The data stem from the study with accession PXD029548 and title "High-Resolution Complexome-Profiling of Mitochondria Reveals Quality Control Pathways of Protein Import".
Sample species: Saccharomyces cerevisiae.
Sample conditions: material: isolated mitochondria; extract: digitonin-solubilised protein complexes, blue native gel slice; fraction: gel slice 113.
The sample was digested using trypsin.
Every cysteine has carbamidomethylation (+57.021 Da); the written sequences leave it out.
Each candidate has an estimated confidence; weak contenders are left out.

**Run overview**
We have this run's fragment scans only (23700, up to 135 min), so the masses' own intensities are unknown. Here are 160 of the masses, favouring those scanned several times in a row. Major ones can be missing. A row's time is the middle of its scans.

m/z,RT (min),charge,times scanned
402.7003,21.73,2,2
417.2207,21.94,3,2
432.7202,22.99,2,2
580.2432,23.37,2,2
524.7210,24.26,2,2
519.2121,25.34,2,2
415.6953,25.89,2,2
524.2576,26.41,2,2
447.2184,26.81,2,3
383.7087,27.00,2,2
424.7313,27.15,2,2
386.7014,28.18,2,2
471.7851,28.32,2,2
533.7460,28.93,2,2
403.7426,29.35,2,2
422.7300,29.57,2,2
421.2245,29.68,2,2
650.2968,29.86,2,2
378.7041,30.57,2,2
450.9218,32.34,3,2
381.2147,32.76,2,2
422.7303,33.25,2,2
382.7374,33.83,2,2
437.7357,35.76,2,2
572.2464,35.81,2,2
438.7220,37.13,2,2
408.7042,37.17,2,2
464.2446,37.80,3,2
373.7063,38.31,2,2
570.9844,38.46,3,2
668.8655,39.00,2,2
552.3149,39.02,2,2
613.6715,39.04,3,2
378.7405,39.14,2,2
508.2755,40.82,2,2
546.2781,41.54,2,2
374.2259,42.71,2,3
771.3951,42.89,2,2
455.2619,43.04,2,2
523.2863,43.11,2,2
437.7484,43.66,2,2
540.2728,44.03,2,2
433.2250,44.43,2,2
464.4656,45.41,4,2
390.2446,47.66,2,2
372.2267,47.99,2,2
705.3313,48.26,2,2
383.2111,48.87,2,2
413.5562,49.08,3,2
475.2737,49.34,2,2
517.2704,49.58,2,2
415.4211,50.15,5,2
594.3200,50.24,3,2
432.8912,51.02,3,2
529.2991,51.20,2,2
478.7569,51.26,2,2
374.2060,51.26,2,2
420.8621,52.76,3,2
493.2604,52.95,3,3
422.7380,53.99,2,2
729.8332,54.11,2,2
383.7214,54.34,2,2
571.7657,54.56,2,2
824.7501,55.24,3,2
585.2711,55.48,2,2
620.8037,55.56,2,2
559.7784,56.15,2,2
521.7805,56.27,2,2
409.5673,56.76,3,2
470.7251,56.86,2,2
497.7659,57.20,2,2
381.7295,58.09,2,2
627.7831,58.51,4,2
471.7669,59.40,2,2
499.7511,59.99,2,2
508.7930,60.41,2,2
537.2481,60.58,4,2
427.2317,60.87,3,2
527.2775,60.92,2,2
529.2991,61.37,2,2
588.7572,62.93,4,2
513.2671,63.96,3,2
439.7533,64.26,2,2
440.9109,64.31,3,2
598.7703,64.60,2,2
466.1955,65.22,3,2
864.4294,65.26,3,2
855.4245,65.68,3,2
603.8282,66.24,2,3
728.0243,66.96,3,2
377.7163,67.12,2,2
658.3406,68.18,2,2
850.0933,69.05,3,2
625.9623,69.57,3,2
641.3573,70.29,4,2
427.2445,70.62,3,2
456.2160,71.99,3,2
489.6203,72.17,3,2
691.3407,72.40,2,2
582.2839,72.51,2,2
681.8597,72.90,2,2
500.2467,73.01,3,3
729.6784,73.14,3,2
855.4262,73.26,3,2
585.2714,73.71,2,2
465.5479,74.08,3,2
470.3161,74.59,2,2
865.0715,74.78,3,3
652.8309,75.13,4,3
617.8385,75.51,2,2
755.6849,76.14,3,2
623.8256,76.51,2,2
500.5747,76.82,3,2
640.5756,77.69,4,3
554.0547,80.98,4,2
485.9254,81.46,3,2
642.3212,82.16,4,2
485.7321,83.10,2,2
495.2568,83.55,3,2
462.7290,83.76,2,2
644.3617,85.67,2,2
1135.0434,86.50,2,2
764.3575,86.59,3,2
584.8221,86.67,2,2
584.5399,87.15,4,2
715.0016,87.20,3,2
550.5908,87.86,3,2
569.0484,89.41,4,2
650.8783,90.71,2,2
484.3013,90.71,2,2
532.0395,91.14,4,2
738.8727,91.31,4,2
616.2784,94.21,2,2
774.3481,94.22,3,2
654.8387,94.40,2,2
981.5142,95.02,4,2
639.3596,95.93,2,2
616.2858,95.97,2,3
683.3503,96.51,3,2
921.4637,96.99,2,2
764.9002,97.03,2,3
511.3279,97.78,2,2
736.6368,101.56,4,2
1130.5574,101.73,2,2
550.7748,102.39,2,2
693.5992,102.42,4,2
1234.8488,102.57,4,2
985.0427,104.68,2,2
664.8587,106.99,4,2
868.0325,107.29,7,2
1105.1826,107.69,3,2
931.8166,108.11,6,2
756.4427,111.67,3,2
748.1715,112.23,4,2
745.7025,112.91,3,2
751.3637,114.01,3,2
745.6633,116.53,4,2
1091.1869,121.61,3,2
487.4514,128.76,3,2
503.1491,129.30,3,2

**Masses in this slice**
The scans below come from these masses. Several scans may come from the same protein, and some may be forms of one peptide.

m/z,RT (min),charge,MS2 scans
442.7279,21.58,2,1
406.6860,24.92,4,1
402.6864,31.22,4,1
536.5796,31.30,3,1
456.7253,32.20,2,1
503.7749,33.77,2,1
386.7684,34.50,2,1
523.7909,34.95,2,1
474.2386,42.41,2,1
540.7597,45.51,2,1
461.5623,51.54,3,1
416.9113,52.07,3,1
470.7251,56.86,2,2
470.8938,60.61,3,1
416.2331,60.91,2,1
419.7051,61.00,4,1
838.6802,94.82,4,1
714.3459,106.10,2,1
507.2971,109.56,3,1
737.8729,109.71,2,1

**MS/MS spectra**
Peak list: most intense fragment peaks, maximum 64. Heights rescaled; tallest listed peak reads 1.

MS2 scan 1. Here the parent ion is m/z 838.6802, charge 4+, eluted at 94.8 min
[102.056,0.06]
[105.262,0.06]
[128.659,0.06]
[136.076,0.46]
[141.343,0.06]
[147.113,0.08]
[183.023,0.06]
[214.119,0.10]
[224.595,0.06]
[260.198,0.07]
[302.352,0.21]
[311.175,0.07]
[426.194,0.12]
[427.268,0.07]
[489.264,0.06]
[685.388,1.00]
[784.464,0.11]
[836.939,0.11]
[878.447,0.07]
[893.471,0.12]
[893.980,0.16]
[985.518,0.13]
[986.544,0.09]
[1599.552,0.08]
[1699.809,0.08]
Match: LGSEYKPNKDELNALLTTSEYSNVPVNDIK, probable
Source protein: Small ribosomal subunit protein mS35 (RSM24, Q03976)
Assigned peaks: 685.388 y6; 136.076 immonium Y; 893.980 b16^2+ M+1; 985.518 y9; 893.471 b16^2+; 836.939 b15^2+; 784.464 y7; 214.119 int NV; 147.113 y1; 260.198 y2; 489.264 y4; 102.056 immonium E

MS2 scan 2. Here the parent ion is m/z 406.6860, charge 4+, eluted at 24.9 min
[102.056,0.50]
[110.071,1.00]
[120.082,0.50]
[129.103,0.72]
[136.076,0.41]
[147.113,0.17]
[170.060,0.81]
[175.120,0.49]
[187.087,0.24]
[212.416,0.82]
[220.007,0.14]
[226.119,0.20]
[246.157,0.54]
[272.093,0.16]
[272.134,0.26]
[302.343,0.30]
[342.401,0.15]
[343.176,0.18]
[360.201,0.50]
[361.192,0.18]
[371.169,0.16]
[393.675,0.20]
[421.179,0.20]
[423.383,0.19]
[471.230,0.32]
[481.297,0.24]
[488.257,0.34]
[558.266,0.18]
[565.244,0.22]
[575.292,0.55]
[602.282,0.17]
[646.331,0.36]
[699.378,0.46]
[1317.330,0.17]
Match: M[+15.9949]SSDKFEHASQNAR, secure
Source protein: Small ribosomal subunit protein mS35 (RSM24, Q03976)
Assigned peaks: 110.071 immonium H; 575.292 y5; 246.157 y2; 120.082 immonium F; 360.201 y3; 102.056 immonium E; 175.120 y1; 646.331 y6; 488.257 y4; 471.230 y4-NH3; 421.179 b7^2+; 343.176 y3-NH3; 558.266 y5-NH3

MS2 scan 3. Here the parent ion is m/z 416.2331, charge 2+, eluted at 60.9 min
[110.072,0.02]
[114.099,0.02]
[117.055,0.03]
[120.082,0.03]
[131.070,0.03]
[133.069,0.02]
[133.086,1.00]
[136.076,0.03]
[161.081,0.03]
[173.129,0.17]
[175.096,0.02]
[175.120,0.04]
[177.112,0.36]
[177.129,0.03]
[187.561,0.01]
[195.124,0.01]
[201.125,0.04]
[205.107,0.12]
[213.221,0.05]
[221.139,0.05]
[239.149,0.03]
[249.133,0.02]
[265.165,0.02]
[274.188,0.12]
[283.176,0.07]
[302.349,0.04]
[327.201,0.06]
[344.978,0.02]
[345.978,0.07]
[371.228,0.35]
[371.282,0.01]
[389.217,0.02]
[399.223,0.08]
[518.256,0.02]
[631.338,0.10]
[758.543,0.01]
Match: SLLEDVR, secure
Source protein: Dehydrodolichyl diphosphate synthase complex subunit RER2 (RER2, P35196)
Assigned peaks: 173.129 a2; 274.188 y2; 631.338 y5; 201.125 b2; 175.120 y1; 518.256 y4; 389.217 y3

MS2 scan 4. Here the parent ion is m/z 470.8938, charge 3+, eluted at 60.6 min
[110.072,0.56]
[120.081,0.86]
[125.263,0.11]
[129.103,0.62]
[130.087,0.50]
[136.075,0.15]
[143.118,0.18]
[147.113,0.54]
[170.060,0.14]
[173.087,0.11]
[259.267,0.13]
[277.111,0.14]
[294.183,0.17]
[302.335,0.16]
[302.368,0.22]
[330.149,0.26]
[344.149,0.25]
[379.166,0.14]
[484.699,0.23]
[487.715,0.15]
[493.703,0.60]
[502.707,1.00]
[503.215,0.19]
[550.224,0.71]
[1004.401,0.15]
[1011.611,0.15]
Match: [+27.9949]-SRYDHTTDIFK, uncertain / S[+27.9949]RYDHTTDIFK, outside chance
Positional isomers that this scan does not fully resolve.
Source protein: Small ribosomal subunit protein mS35 (RSM24, Q03976), if the peptide is right
Assigned peaks for the first candidate: 502.707 b8^2+; 120.081 immonium F; 550.224 b4; 129.103 y1-H2O; 493.703 b8-H2O^2+; 110.072 immonium H; 147.113 y1; 130.087 y1-NH3; 344.149 b5^2+; 294.183 y2; 1004.401 b8; 136.075 immonium Y

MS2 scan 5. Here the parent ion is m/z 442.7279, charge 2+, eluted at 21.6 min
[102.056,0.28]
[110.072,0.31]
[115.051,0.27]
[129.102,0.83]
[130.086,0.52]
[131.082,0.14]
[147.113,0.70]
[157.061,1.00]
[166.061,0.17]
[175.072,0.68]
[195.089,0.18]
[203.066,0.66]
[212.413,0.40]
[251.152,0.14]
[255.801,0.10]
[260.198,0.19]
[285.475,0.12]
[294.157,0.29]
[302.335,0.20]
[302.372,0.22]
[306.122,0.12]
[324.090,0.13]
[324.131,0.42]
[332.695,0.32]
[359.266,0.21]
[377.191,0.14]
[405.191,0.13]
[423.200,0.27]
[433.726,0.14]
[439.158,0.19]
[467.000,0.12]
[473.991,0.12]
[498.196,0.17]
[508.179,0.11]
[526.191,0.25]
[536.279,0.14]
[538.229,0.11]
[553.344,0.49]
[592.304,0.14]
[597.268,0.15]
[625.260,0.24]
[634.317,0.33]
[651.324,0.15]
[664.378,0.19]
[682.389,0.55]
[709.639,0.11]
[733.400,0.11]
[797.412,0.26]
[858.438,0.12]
Match: SDEGHVLK, secure
Source protein: Dolichyl-phosphate-mannose--protein mannosyltransferase 4 (PMT4, P46971)
Assigned peaks: 129.102 y1-H2O; 147.113 y1; 175.072 a2; 203.066 b2; 682.389 y6; 130.086 y1-NH3; 553.344 y5; 324.131 int EGH; 332.695 y6-H2O^2+; 110.072 immonium H; 294.157 int GHV; 102.056 immonium E; 423.200 int EGHV; 797.412 y7; 526.191 b5; 625.260 b6; 359.266 y3; 260.198 y2; 664.378 y6-H2O; 439.158 int DEGH; 195.089 int GH; 498.196 a5; 597.268 a6; 433.726 parent-H2O^2+; 306.122 int EGH-H2O; 508.179 b5-H2O

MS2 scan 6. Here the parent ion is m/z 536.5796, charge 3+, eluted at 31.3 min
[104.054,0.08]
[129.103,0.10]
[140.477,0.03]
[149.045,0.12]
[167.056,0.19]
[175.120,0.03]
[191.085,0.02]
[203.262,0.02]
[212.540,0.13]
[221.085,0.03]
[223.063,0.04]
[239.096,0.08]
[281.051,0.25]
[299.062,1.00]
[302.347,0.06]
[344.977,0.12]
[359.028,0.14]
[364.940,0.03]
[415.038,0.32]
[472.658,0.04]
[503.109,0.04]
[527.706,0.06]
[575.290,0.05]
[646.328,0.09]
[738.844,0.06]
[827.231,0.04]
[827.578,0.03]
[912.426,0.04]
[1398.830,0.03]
Against scan 2, the neutral mass is about 16.00 Da lighter. Shared peaks include scan 2's y1, y5 and y6.
Match: MSSDKFEHASQNAR, probable
Source protein: Small ribosomal subunit protein mS35 (RSM24, Q03976)
Assigned peaks: 646.328 y6; 104.054 immonium M; 738.844 y13^2+; 575.290 y5; 912.426 y8; 175.120 y1; 191.085 a2

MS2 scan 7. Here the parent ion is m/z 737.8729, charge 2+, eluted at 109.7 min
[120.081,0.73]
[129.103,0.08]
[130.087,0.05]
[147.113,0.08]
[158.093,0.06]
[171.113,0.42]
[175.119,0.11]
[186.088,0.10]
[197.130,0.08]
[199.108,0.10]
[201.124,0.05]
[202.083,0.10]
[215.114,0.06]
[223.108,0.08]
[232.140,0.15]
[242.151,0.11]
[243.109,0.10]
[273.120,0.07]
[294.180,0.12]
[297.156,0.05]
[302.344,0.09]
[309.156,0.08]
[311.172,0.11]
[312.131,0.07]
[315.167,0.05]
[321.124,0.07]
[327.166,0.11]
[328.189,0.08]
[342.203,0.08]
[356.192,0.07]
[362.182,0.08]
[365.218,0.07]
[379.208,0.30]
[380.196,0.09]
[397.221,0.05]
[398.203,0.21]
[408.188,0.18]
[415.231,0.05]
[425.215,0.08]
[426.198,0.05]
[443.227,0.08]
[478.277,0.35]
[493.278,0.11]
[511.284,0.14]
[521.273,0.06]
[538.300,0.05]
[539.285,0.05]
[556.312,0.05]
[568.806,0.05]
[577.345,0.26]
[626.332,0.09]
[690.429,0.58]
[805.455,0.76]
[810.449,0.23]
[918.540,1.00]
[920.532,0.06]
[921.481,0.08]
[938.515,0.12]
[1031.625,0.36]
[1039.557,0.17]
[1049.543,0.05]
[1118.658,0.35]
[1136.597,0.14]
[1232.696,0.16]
Match: unknown

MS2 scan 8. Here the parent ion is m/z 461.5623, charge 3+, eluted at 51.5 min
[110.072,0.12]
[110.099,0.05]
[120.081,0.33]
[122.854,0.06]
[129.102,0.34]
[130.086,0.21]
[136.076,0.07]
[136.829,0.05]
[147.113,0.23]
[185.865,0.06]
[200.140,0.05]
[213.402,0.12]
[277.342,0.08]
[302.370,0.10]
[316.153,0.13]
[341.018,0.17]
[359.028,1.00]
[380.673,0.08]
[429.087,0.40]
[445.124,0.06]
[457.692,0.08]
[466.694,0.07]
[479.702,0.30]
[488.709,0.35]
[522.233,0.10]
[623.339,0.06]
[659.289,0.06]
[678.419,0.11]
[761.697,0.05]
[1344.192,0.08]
Match: SRYDHTTDIFK, secure
Source protein: Small ribosomal subunit protein mS35 (RSM24, Q03976)
Assigned peaks: 488.709 b8^2+; 129.102 y1-H2O; 120.081 immonium F; 479.702 b8-H2O^2+; 147.113 y1; 130.086 y1-NH3; 110.072 immonium H; 522.233 b4; 380.673 b6^2+; 136.076 immonium Y; 659.289 b5; 623.339 y5

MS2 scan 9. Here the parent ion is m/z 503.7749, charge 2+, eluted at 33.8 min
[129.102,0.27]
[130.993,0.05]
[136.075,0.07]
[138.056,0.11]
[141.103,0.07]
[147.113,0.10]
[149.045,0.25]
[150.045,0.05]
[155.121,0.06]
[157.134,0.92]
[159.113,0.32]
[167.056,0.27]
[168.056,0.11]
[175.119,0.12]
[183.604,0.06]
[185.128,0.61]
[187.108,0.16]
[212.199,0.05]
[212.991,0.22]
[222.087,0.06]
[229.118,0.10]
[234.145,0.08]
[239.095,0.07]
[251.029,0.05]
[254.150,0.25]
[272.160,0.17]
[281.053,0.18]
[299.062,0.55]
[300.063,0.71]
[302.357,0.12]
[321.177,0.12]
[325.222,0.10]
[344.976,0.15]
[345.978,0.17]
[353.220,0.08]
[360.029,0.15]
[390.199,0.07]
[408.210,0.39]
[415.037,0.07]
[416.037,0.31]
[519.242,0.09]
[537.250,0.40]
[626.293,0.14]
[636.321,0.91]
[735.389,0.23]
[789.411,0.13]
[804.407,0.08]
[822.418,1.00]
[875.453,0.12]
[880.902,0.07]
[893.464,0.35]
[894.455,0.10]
Match: no peptide assigned

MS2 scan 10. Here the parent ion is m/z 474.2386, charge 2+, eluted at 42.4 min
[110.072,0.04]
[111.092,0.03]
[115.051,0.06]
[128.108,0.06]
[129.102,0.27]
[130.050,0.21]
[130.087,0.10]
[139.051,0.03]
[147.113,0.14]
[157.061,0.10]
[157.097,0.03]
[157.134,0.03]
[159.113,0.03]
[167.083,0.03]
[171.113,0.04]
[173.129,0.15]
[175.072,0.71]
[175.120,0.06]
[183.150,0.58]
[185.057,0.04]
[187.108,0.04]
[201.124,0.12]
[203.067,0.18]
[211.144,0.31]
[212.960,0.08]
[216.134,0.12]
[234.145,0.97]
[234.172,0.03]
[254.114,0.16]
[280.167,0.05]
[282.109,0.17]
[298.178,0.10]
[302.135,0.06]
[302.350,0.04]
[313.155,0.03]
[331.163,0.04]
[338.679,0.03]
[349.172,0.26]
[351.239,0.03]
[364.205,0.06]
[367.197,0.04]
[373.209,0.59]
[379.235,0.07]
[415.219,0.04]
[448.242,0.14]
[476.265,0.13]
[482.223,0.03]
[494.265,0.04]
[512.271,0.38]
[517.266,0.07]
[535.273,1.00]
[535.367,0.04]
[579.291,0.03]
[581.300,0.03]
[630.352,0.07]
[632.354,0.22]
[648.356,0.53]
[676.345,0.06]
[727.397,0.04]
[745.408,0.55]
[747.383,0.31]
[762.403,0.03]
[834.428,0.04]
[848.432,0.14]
Match: DSPLSVDSK, secure
Source protein: Dolichyl-phosphate-mannose--protein mannosyltransferase 4 (PMT4, P46971)
Assigned peaks: 535.273 y5; 234.145 y2; 175.072 a2; 373.209 y7^2+; 183.150 int PL-CO; 745.408 y7; 648.356 y6; 512.271 int PLSVD; 211.144 int PL; 129.102 y1-H2O; 349.172 y3; 203.067 b2; 282.109 b3-H2O; 173.129 int LS-CO; 147.113 y1; 448.242 y4; 216.134 y2-H2O; 201.124 int LS; 130.087 y1-NH3; 298.178 int SPL; 517.266 y5-H2O; 630.352 y6-H2O; 302.135 int SVD; 364.205 y7-H2O^2+; 280.167 int SPL-H2O; 727.397 y7-H2O; 187.108 int SV; 185.057 b2-H2O; 415.219 int LSVD; 331.163 y3-H2O; 482.223 b5-H2O; 159.113 int SV-CO

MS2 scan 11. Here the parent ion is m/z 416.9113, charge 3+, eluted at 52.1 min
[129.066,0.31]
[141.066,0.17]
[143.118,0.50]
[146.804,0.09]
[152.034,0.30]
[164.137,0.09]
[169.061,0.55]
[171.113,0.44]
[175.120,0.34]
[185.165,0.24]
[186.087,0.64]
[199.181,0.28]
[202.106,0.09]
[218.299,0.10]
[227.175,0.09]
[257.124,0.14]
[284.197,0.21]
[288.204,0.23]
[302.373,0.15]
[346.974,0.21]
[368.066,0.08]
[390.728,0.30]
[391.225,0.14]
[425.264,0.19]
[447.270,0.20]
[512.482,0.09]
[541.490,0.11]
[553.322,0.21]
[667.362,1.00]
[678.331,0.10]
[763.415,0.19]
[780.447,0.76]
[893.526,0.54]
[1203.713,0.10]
Match: GQAVLLNQHIR, secure
Source protein: Dolichyl-phosphate-mannose--protein mannosyltransferase 4 (PMT4, P46971)
Assigned peaks: 667.362 y5; 780.447 y6; 186.087 b2; 169.061 b2-NH3; 893.526 y7; 143.118 int AV-CO; 171.113 int AV; 175.120 y1; 390.728 y6^2+; 199.181 int LL-CO; 288.204 y2; 553.322 y4; 284.197 int AVL; 447.270 y7^2+; 763.415 y6-NH3; 425.264 y3; 257.124 b3; 227.175 int LL

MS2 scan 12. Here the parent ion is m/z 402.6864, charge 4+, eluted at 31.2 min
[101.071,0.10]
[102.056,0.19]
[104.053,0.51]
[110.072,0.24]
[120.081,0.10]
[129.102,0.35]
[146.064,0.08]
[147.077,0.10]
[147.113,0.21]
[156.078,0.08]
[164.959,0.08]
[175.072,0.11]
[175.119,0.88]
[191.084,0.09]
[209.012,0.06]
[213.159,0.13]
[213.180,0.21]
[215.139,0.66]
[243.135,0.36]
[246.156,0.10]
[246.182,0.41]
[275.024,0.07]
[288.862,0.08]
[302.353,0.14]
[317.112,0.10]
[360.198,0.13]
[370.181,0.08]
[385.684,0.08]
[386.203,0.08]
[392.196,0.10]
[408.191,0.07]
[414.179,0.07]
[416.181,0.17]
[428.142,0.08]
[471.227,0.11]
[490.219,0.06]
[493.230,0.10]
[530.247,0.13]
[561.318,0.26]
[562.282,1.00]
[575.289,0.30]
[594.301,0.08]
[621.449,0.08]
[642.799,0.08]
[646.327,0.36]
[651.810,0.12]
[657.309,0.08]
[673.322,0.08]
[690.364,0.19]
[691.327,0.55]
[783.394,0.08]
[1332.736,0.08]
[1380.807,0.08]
The same neutral mass as scan 6, at another charge and at about the same time. Recurring here: that scan's y1, y5 and y6.
Match: MSSDKFEHASQNAR, secure
Source protein: Small ribosomal subunit protein mS35 (RSM24, Q03976)
Assigned peaks: 175.119 y1; 104.053 immonium M; 646.327 y6; 575.289 y5; 110.072 immonium H; 102.056 immonium E; 360.198 y3; 530.247 y9^2+; 651.810 y11^2+; 471.227 y4-NH3; 120.081 immonium F; 246.156 y2; 101.071 immonium Q; 392.196 y7^2+; 191.084 a2; 594.301 y10^2+; 783.394 y7; 414.179 int FEH

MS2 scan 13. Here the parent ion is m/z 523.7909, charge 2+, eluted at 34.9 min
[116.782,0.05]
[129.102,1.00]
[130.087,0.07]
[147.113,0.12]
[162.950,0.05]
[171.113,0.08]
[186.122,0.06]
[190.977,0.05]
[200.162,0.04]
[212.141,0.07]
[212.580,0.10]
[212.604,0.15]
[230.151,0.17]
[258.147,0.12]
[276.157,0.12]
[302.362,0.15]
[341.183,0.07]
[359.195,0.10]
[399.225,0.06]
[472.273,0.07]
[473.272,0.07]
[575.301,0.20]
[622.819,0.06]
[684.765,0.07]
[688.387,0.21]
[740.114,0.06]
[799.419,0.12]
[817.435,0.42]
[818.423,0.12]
Match: TKELGLEEK, secure
Source protein: Small ribosomal subunit protein mS35 (RSM24, Q03976)
Assigned peaks: 129.102 y1-H2O; 817.435 y7; 688.387 y6; 575.301 y5; 230.151 b2; 276.157 y2; 799.419 y7-H2O; 258.147 y2-H2O; 147.113 y1; 359.195 b3; 171.113 int LG; 341.183 b3-H2O; 473.272 y8^2+; 130.087 y1-NH3; 212.141 b2-H2O; 472.273 b4

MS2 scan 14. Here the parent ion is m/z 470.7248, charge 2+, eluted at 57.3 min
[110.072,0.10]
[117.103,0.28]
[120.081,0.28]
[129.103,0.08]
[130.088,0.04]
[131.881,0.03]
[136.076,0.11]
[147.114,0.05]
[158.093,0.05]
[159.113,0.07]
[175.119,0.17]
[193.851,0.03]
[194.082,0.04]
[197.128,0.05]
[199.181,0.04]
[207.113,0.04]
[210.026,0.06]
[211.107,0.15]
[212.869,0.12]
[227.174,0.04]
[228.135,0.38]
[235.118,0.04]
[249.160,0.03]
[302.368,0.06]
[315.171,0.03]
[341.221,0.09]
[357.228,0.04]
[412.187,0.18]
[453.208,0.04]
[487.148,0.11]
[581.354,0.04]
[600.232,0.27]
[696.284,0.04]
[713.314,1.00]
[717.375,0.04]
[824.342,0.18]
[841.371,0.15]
Match: none found

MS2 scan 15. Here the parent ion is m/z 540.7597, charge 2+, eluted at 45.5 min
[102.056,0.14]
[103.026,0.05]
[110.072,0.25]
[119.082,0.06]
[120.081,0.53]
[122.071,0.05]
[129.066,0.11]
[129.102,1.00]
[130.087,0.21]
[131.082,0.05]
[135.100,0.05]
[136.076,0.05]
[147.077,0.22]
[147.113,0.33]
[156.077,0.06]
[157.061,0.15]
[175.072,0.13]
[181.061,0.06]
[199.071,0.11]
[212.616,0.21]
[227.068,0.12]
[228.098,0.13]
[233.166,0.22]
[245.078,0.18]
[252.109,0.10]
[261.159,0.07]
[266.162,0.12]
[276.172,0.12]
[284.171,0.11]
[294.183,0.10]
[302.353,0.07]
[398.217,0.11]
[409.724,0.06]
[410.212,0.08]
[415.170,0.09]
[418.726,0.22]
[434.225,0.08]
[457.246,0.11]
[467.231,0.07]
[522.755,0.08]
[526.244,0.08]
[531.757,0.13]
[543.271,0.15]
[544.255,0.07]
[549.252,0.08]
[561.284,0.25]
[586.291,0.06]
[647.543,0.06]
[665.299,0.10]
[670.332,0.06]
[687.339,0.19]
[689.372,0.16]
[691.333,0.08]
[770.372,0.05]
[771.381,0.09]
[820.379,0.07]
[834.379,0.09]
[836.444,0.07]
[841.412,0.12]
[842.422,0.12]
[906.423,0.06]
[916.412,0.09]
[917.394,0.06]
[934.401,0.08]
Match: none found

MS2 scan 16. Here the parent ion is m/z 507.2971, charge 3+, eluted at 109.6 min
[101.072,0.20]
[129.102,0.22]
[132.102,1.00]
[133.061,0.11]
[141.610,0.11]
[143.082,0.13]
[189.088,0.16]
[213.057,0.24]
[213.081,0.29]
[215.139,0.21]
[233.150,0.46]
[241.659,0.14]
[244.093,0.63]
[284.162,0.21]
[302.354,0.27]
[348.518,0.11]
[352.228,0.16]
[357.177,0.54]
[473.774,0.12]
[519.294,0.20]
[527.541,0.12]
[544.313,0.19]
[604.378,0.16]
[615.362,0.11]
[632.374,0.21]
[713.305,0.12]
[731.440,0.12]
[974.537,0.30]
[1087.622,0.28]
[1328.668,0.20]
Match: KKFDIVDQLLSTL, secure
Source protein: Small ribosomal subunit protein mS35 (RSM24, Q03976)
Assigned peaks: 132.102 y1; 244.093 int DQ; 357.177 int DQL; 233.150 y2; 974.537 b8; 1087.622 b9; 129.102 b2^2+; 215.139 y2-H2O; 632.374 b5; 101.072 immonium Q; 519.294 b4; 544.313 b9^2+; 189.088 int ST; 731.440 b6; 615.362 b5-NH3

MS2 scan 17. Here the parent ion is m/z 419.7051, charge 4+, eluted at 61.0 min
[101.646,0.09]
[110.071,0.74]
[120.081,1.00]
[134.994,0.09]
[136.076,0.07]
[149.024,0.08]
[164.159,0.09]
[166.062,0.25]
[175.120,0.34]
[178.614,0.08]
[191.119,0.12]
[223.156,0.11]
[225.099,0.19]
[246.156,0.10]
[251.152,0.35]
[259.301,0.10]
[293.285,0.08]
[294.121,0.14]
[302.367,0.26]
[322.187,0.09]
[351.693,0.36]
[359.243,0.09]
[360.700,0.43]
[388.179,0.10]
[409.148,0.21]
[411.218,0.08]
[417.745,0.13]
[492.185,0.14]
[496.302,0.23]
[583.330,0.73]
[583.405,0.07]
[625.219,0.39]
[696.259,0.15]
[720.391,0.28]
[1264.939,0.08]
Match: [+27.9949]-HQDTDAFLHSHLAR, probable
Source protein: Dolichyl-phosphate-mannose--protein mannosyltransferase 4 (PMT4, P46971)
Assigned peaks: 120.081 immonium F; 110.071 immonium H; 583.330 y5; 360.700 y6^2+; 625.219 b5; 351.693 y6-H2O^2+; 251.152 int LH; 175.120 y1; 720.391 y6; 166.062 b1; 496.302 y4; 409.148 b3; 225.099 int HS; 696.259 b6; 492.185 b4-H2O; 294.121 b2; 223.156 int LH-CO; 246.156 y2; 359.243 y3; 322.187 int HLA

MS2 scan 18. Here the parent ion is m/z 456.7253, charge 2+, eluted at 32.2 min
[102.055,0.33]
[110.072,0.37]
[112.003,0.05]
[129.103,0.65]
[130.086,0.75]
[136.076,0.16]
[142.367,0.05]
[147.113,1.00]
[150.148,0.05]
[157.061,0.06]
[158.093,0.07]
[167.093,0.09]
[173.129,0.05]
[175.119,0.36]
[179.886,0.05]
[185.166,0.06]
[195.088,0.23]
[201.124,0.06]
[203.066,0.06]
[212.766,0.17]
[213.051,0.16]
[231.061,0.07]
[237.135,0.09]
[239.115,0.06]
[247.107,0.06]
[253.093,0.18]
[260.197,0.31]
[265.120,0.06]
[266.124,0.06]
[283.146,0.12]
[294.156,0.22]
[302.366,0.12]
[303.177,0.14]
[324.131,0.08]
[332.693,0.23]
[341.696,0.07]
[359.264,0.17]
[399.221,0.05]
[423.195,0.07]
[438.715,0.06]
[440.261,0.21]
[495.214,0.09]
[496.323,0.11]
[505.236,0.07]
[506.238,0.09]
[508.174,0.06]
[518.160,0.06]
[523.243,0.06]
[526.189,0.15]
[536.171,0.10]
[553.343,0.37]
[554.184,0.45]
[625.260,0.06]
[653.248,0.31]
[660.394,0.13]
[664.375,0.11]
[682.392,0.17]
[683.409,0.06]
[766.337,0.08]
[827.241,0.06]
Relative to scan 5, this peptide measures about 27.99 Da heavier. Shared peaks include scan 5's y1, y2, y3, y5 and y6. Shifted by that mass: scan 5's b2 to 231.061, b5 to 554.184, b6 to 653.248.
Match: [+27.9949]-SDEGHVLK, probable
Source protein: Dolichyl-phosphate-mannose--protein mannosyltransferase 4 (PMT4, P46971)
Assigned peaks: 147.113 y1; 130.086 y1-NH3; 129.103 y1-H2O; 554.184 b5; 553.343 y5; 110.072 immonium H; 102.055 immonium E; 653.248 b6; 260.197 y2; 195.088 int GH; 332.693 y6-H2O^2+; 294.156 int GHV; 359.264 y3; 682.392 y6; 213.051 b2-H2O; 526.189 a5; 664.375 y6-H2O; 496.323 y4; 536.171 b5-H2O; 167.093 int GH-CO; 237.135 int HV; 324.131 int EGH; 766.337 b7; 231.061 b2; 423.195 int EGHV; 341.696 y6^2+; 625.260 a6; 203.066 a2

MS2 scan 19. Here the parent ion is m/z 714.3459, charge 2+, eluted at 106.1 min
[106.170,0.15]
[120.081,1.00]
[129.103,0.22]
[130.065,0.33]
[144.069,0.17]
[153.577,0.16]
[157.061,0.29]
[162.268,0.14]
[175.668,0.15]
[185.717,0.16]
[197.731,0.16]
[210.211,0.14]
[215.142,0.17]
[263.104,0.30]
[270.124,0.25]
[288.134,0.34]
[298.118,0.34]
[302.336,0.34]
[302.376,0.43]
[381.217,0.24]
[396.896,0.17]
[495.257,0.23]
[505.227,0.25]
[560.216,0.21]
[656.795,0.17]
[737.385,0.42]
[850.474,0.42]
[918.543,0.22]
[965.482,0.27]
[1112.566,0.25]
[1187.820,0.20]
Match: EWFDIELNFSK, secure
Source protein: Dolichyl-phosphate-mannose--protein mannosyltransferase 4 (PMT4, P46971)
Assigned peaks: 120.081 immonium F; 850.474 y7; 737.385 y6; 288.134 a2; 298.118 b2-H2O; 263.104 int FD; 965.482 y8; 505.227 int FDIE; 1112.566 y9; 381.217 y3; 495.257 y4; 129.103 y1-H2O; 560.216 b4-H2O

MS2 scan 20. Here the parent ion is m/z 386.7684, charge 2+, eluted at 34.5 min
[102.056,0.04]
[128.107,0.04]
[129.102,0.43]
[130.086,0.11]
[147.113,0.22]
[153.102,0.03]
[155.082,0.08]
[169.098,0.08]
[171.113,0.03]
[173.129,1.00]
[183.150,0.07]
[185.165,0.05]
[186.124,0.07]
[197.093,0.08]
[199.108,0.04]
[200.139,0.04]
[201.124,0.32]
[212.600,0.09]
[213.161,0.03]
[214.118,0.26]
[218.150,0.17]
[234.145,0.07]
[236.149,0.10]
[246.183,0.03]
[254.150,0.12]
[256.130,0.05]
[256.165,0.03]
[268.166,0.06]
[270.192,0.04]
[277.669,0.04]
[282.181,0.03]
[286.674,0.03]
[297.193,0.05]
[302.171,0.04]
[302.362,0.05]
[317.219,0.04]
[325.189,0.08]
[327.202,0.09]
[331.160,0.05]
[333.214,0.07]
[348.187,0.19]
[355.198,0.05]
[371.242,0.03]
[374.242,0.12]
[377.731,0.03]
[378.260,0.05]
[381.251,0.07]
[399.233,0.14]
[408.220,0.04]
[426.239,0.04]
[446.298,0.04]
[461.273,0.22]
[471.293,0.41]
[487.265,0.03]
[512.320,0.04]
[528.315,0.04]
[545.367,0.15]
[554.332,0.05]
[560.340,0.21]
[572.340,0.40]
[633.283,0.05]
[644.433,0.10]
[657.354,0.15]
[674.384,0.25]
Match: KVVLSVK, probable
Source protein: Small ribosomal subunit protein mS35 (RSM24, Q03976)
Assigned peaks: 129.102 y1-H2O; 147.113 y1; 545.367 y5; 130.086 y1-NH3; 644.433 y6; 333.214 y3; 378.260 parent-NH3^2+; 446.298 y4; 246.183 y2

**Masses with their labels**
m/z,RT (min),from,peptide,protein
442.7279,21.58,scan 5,SDEGHVLK,PMT4
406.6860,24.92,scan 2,M[+15.9949]SSDKFEHASQNAR,RSM24
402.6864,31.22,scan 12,MSSDKFEHASQNAR,RSM24
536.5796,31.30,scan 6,MSSDKFEHASQNAR,RSM24
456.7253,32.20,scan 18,[+27.9949]-SDEGHVLK,PMT4
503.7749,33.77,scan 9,unlabelled,-
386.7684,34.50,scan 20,KVVLSVK,RSM24
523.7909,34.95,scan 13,TKELGLEEK,RSM24
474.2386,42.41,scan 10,DSPLSVDSK,PMT4
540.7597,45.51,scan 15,unlabelled,-
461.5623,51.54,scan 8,SRYDHTTDIFK,RSM24
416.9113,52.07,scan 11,GQAVLLNQHIR,PMT4
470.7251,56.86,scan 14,unlabelled,-
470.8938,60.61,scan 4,[+27.9949]-SRYDHTTDIFK (uncertain),"RSM24, if the peptide is right"
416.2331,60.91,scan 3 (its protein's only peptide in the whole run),SLLEDVR,RER2 (rests on one peptide)
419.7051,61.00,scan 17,[+27.9949]-HQDTDAFLHSHLAR,PMT4
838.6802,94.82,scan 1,LGSEYKPNKDELNALLTTSEYSNVPVNDIK,RSM24
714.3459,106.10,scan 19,EWFDIELNFSK,PMT4
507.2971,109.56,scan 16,KKFDIVDQLLSTL,RSM24
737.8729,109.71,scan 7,unlabelled,-

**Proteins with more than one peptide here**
- Scans 1, 2, 6, 8, 12, 13, 16 and 20: 6 peptides of Small ribosomal subunit protein mS35 (RSM24, Q03976). These scans cover residues 76-105, 199-214, 225-249 and 307-319 of its 319 residues. Scan 4 may belong here too.
- Scans 5, 10, 11, 17, 18 and 19: 5 peptides of Dolichyl-phosphate-mannose--protein mannosyltransferase 4 (PMT4, P46971). These scans cover residues 324-332, 344-357, 399-409, 461-468 and 752-762 of its 762 residues.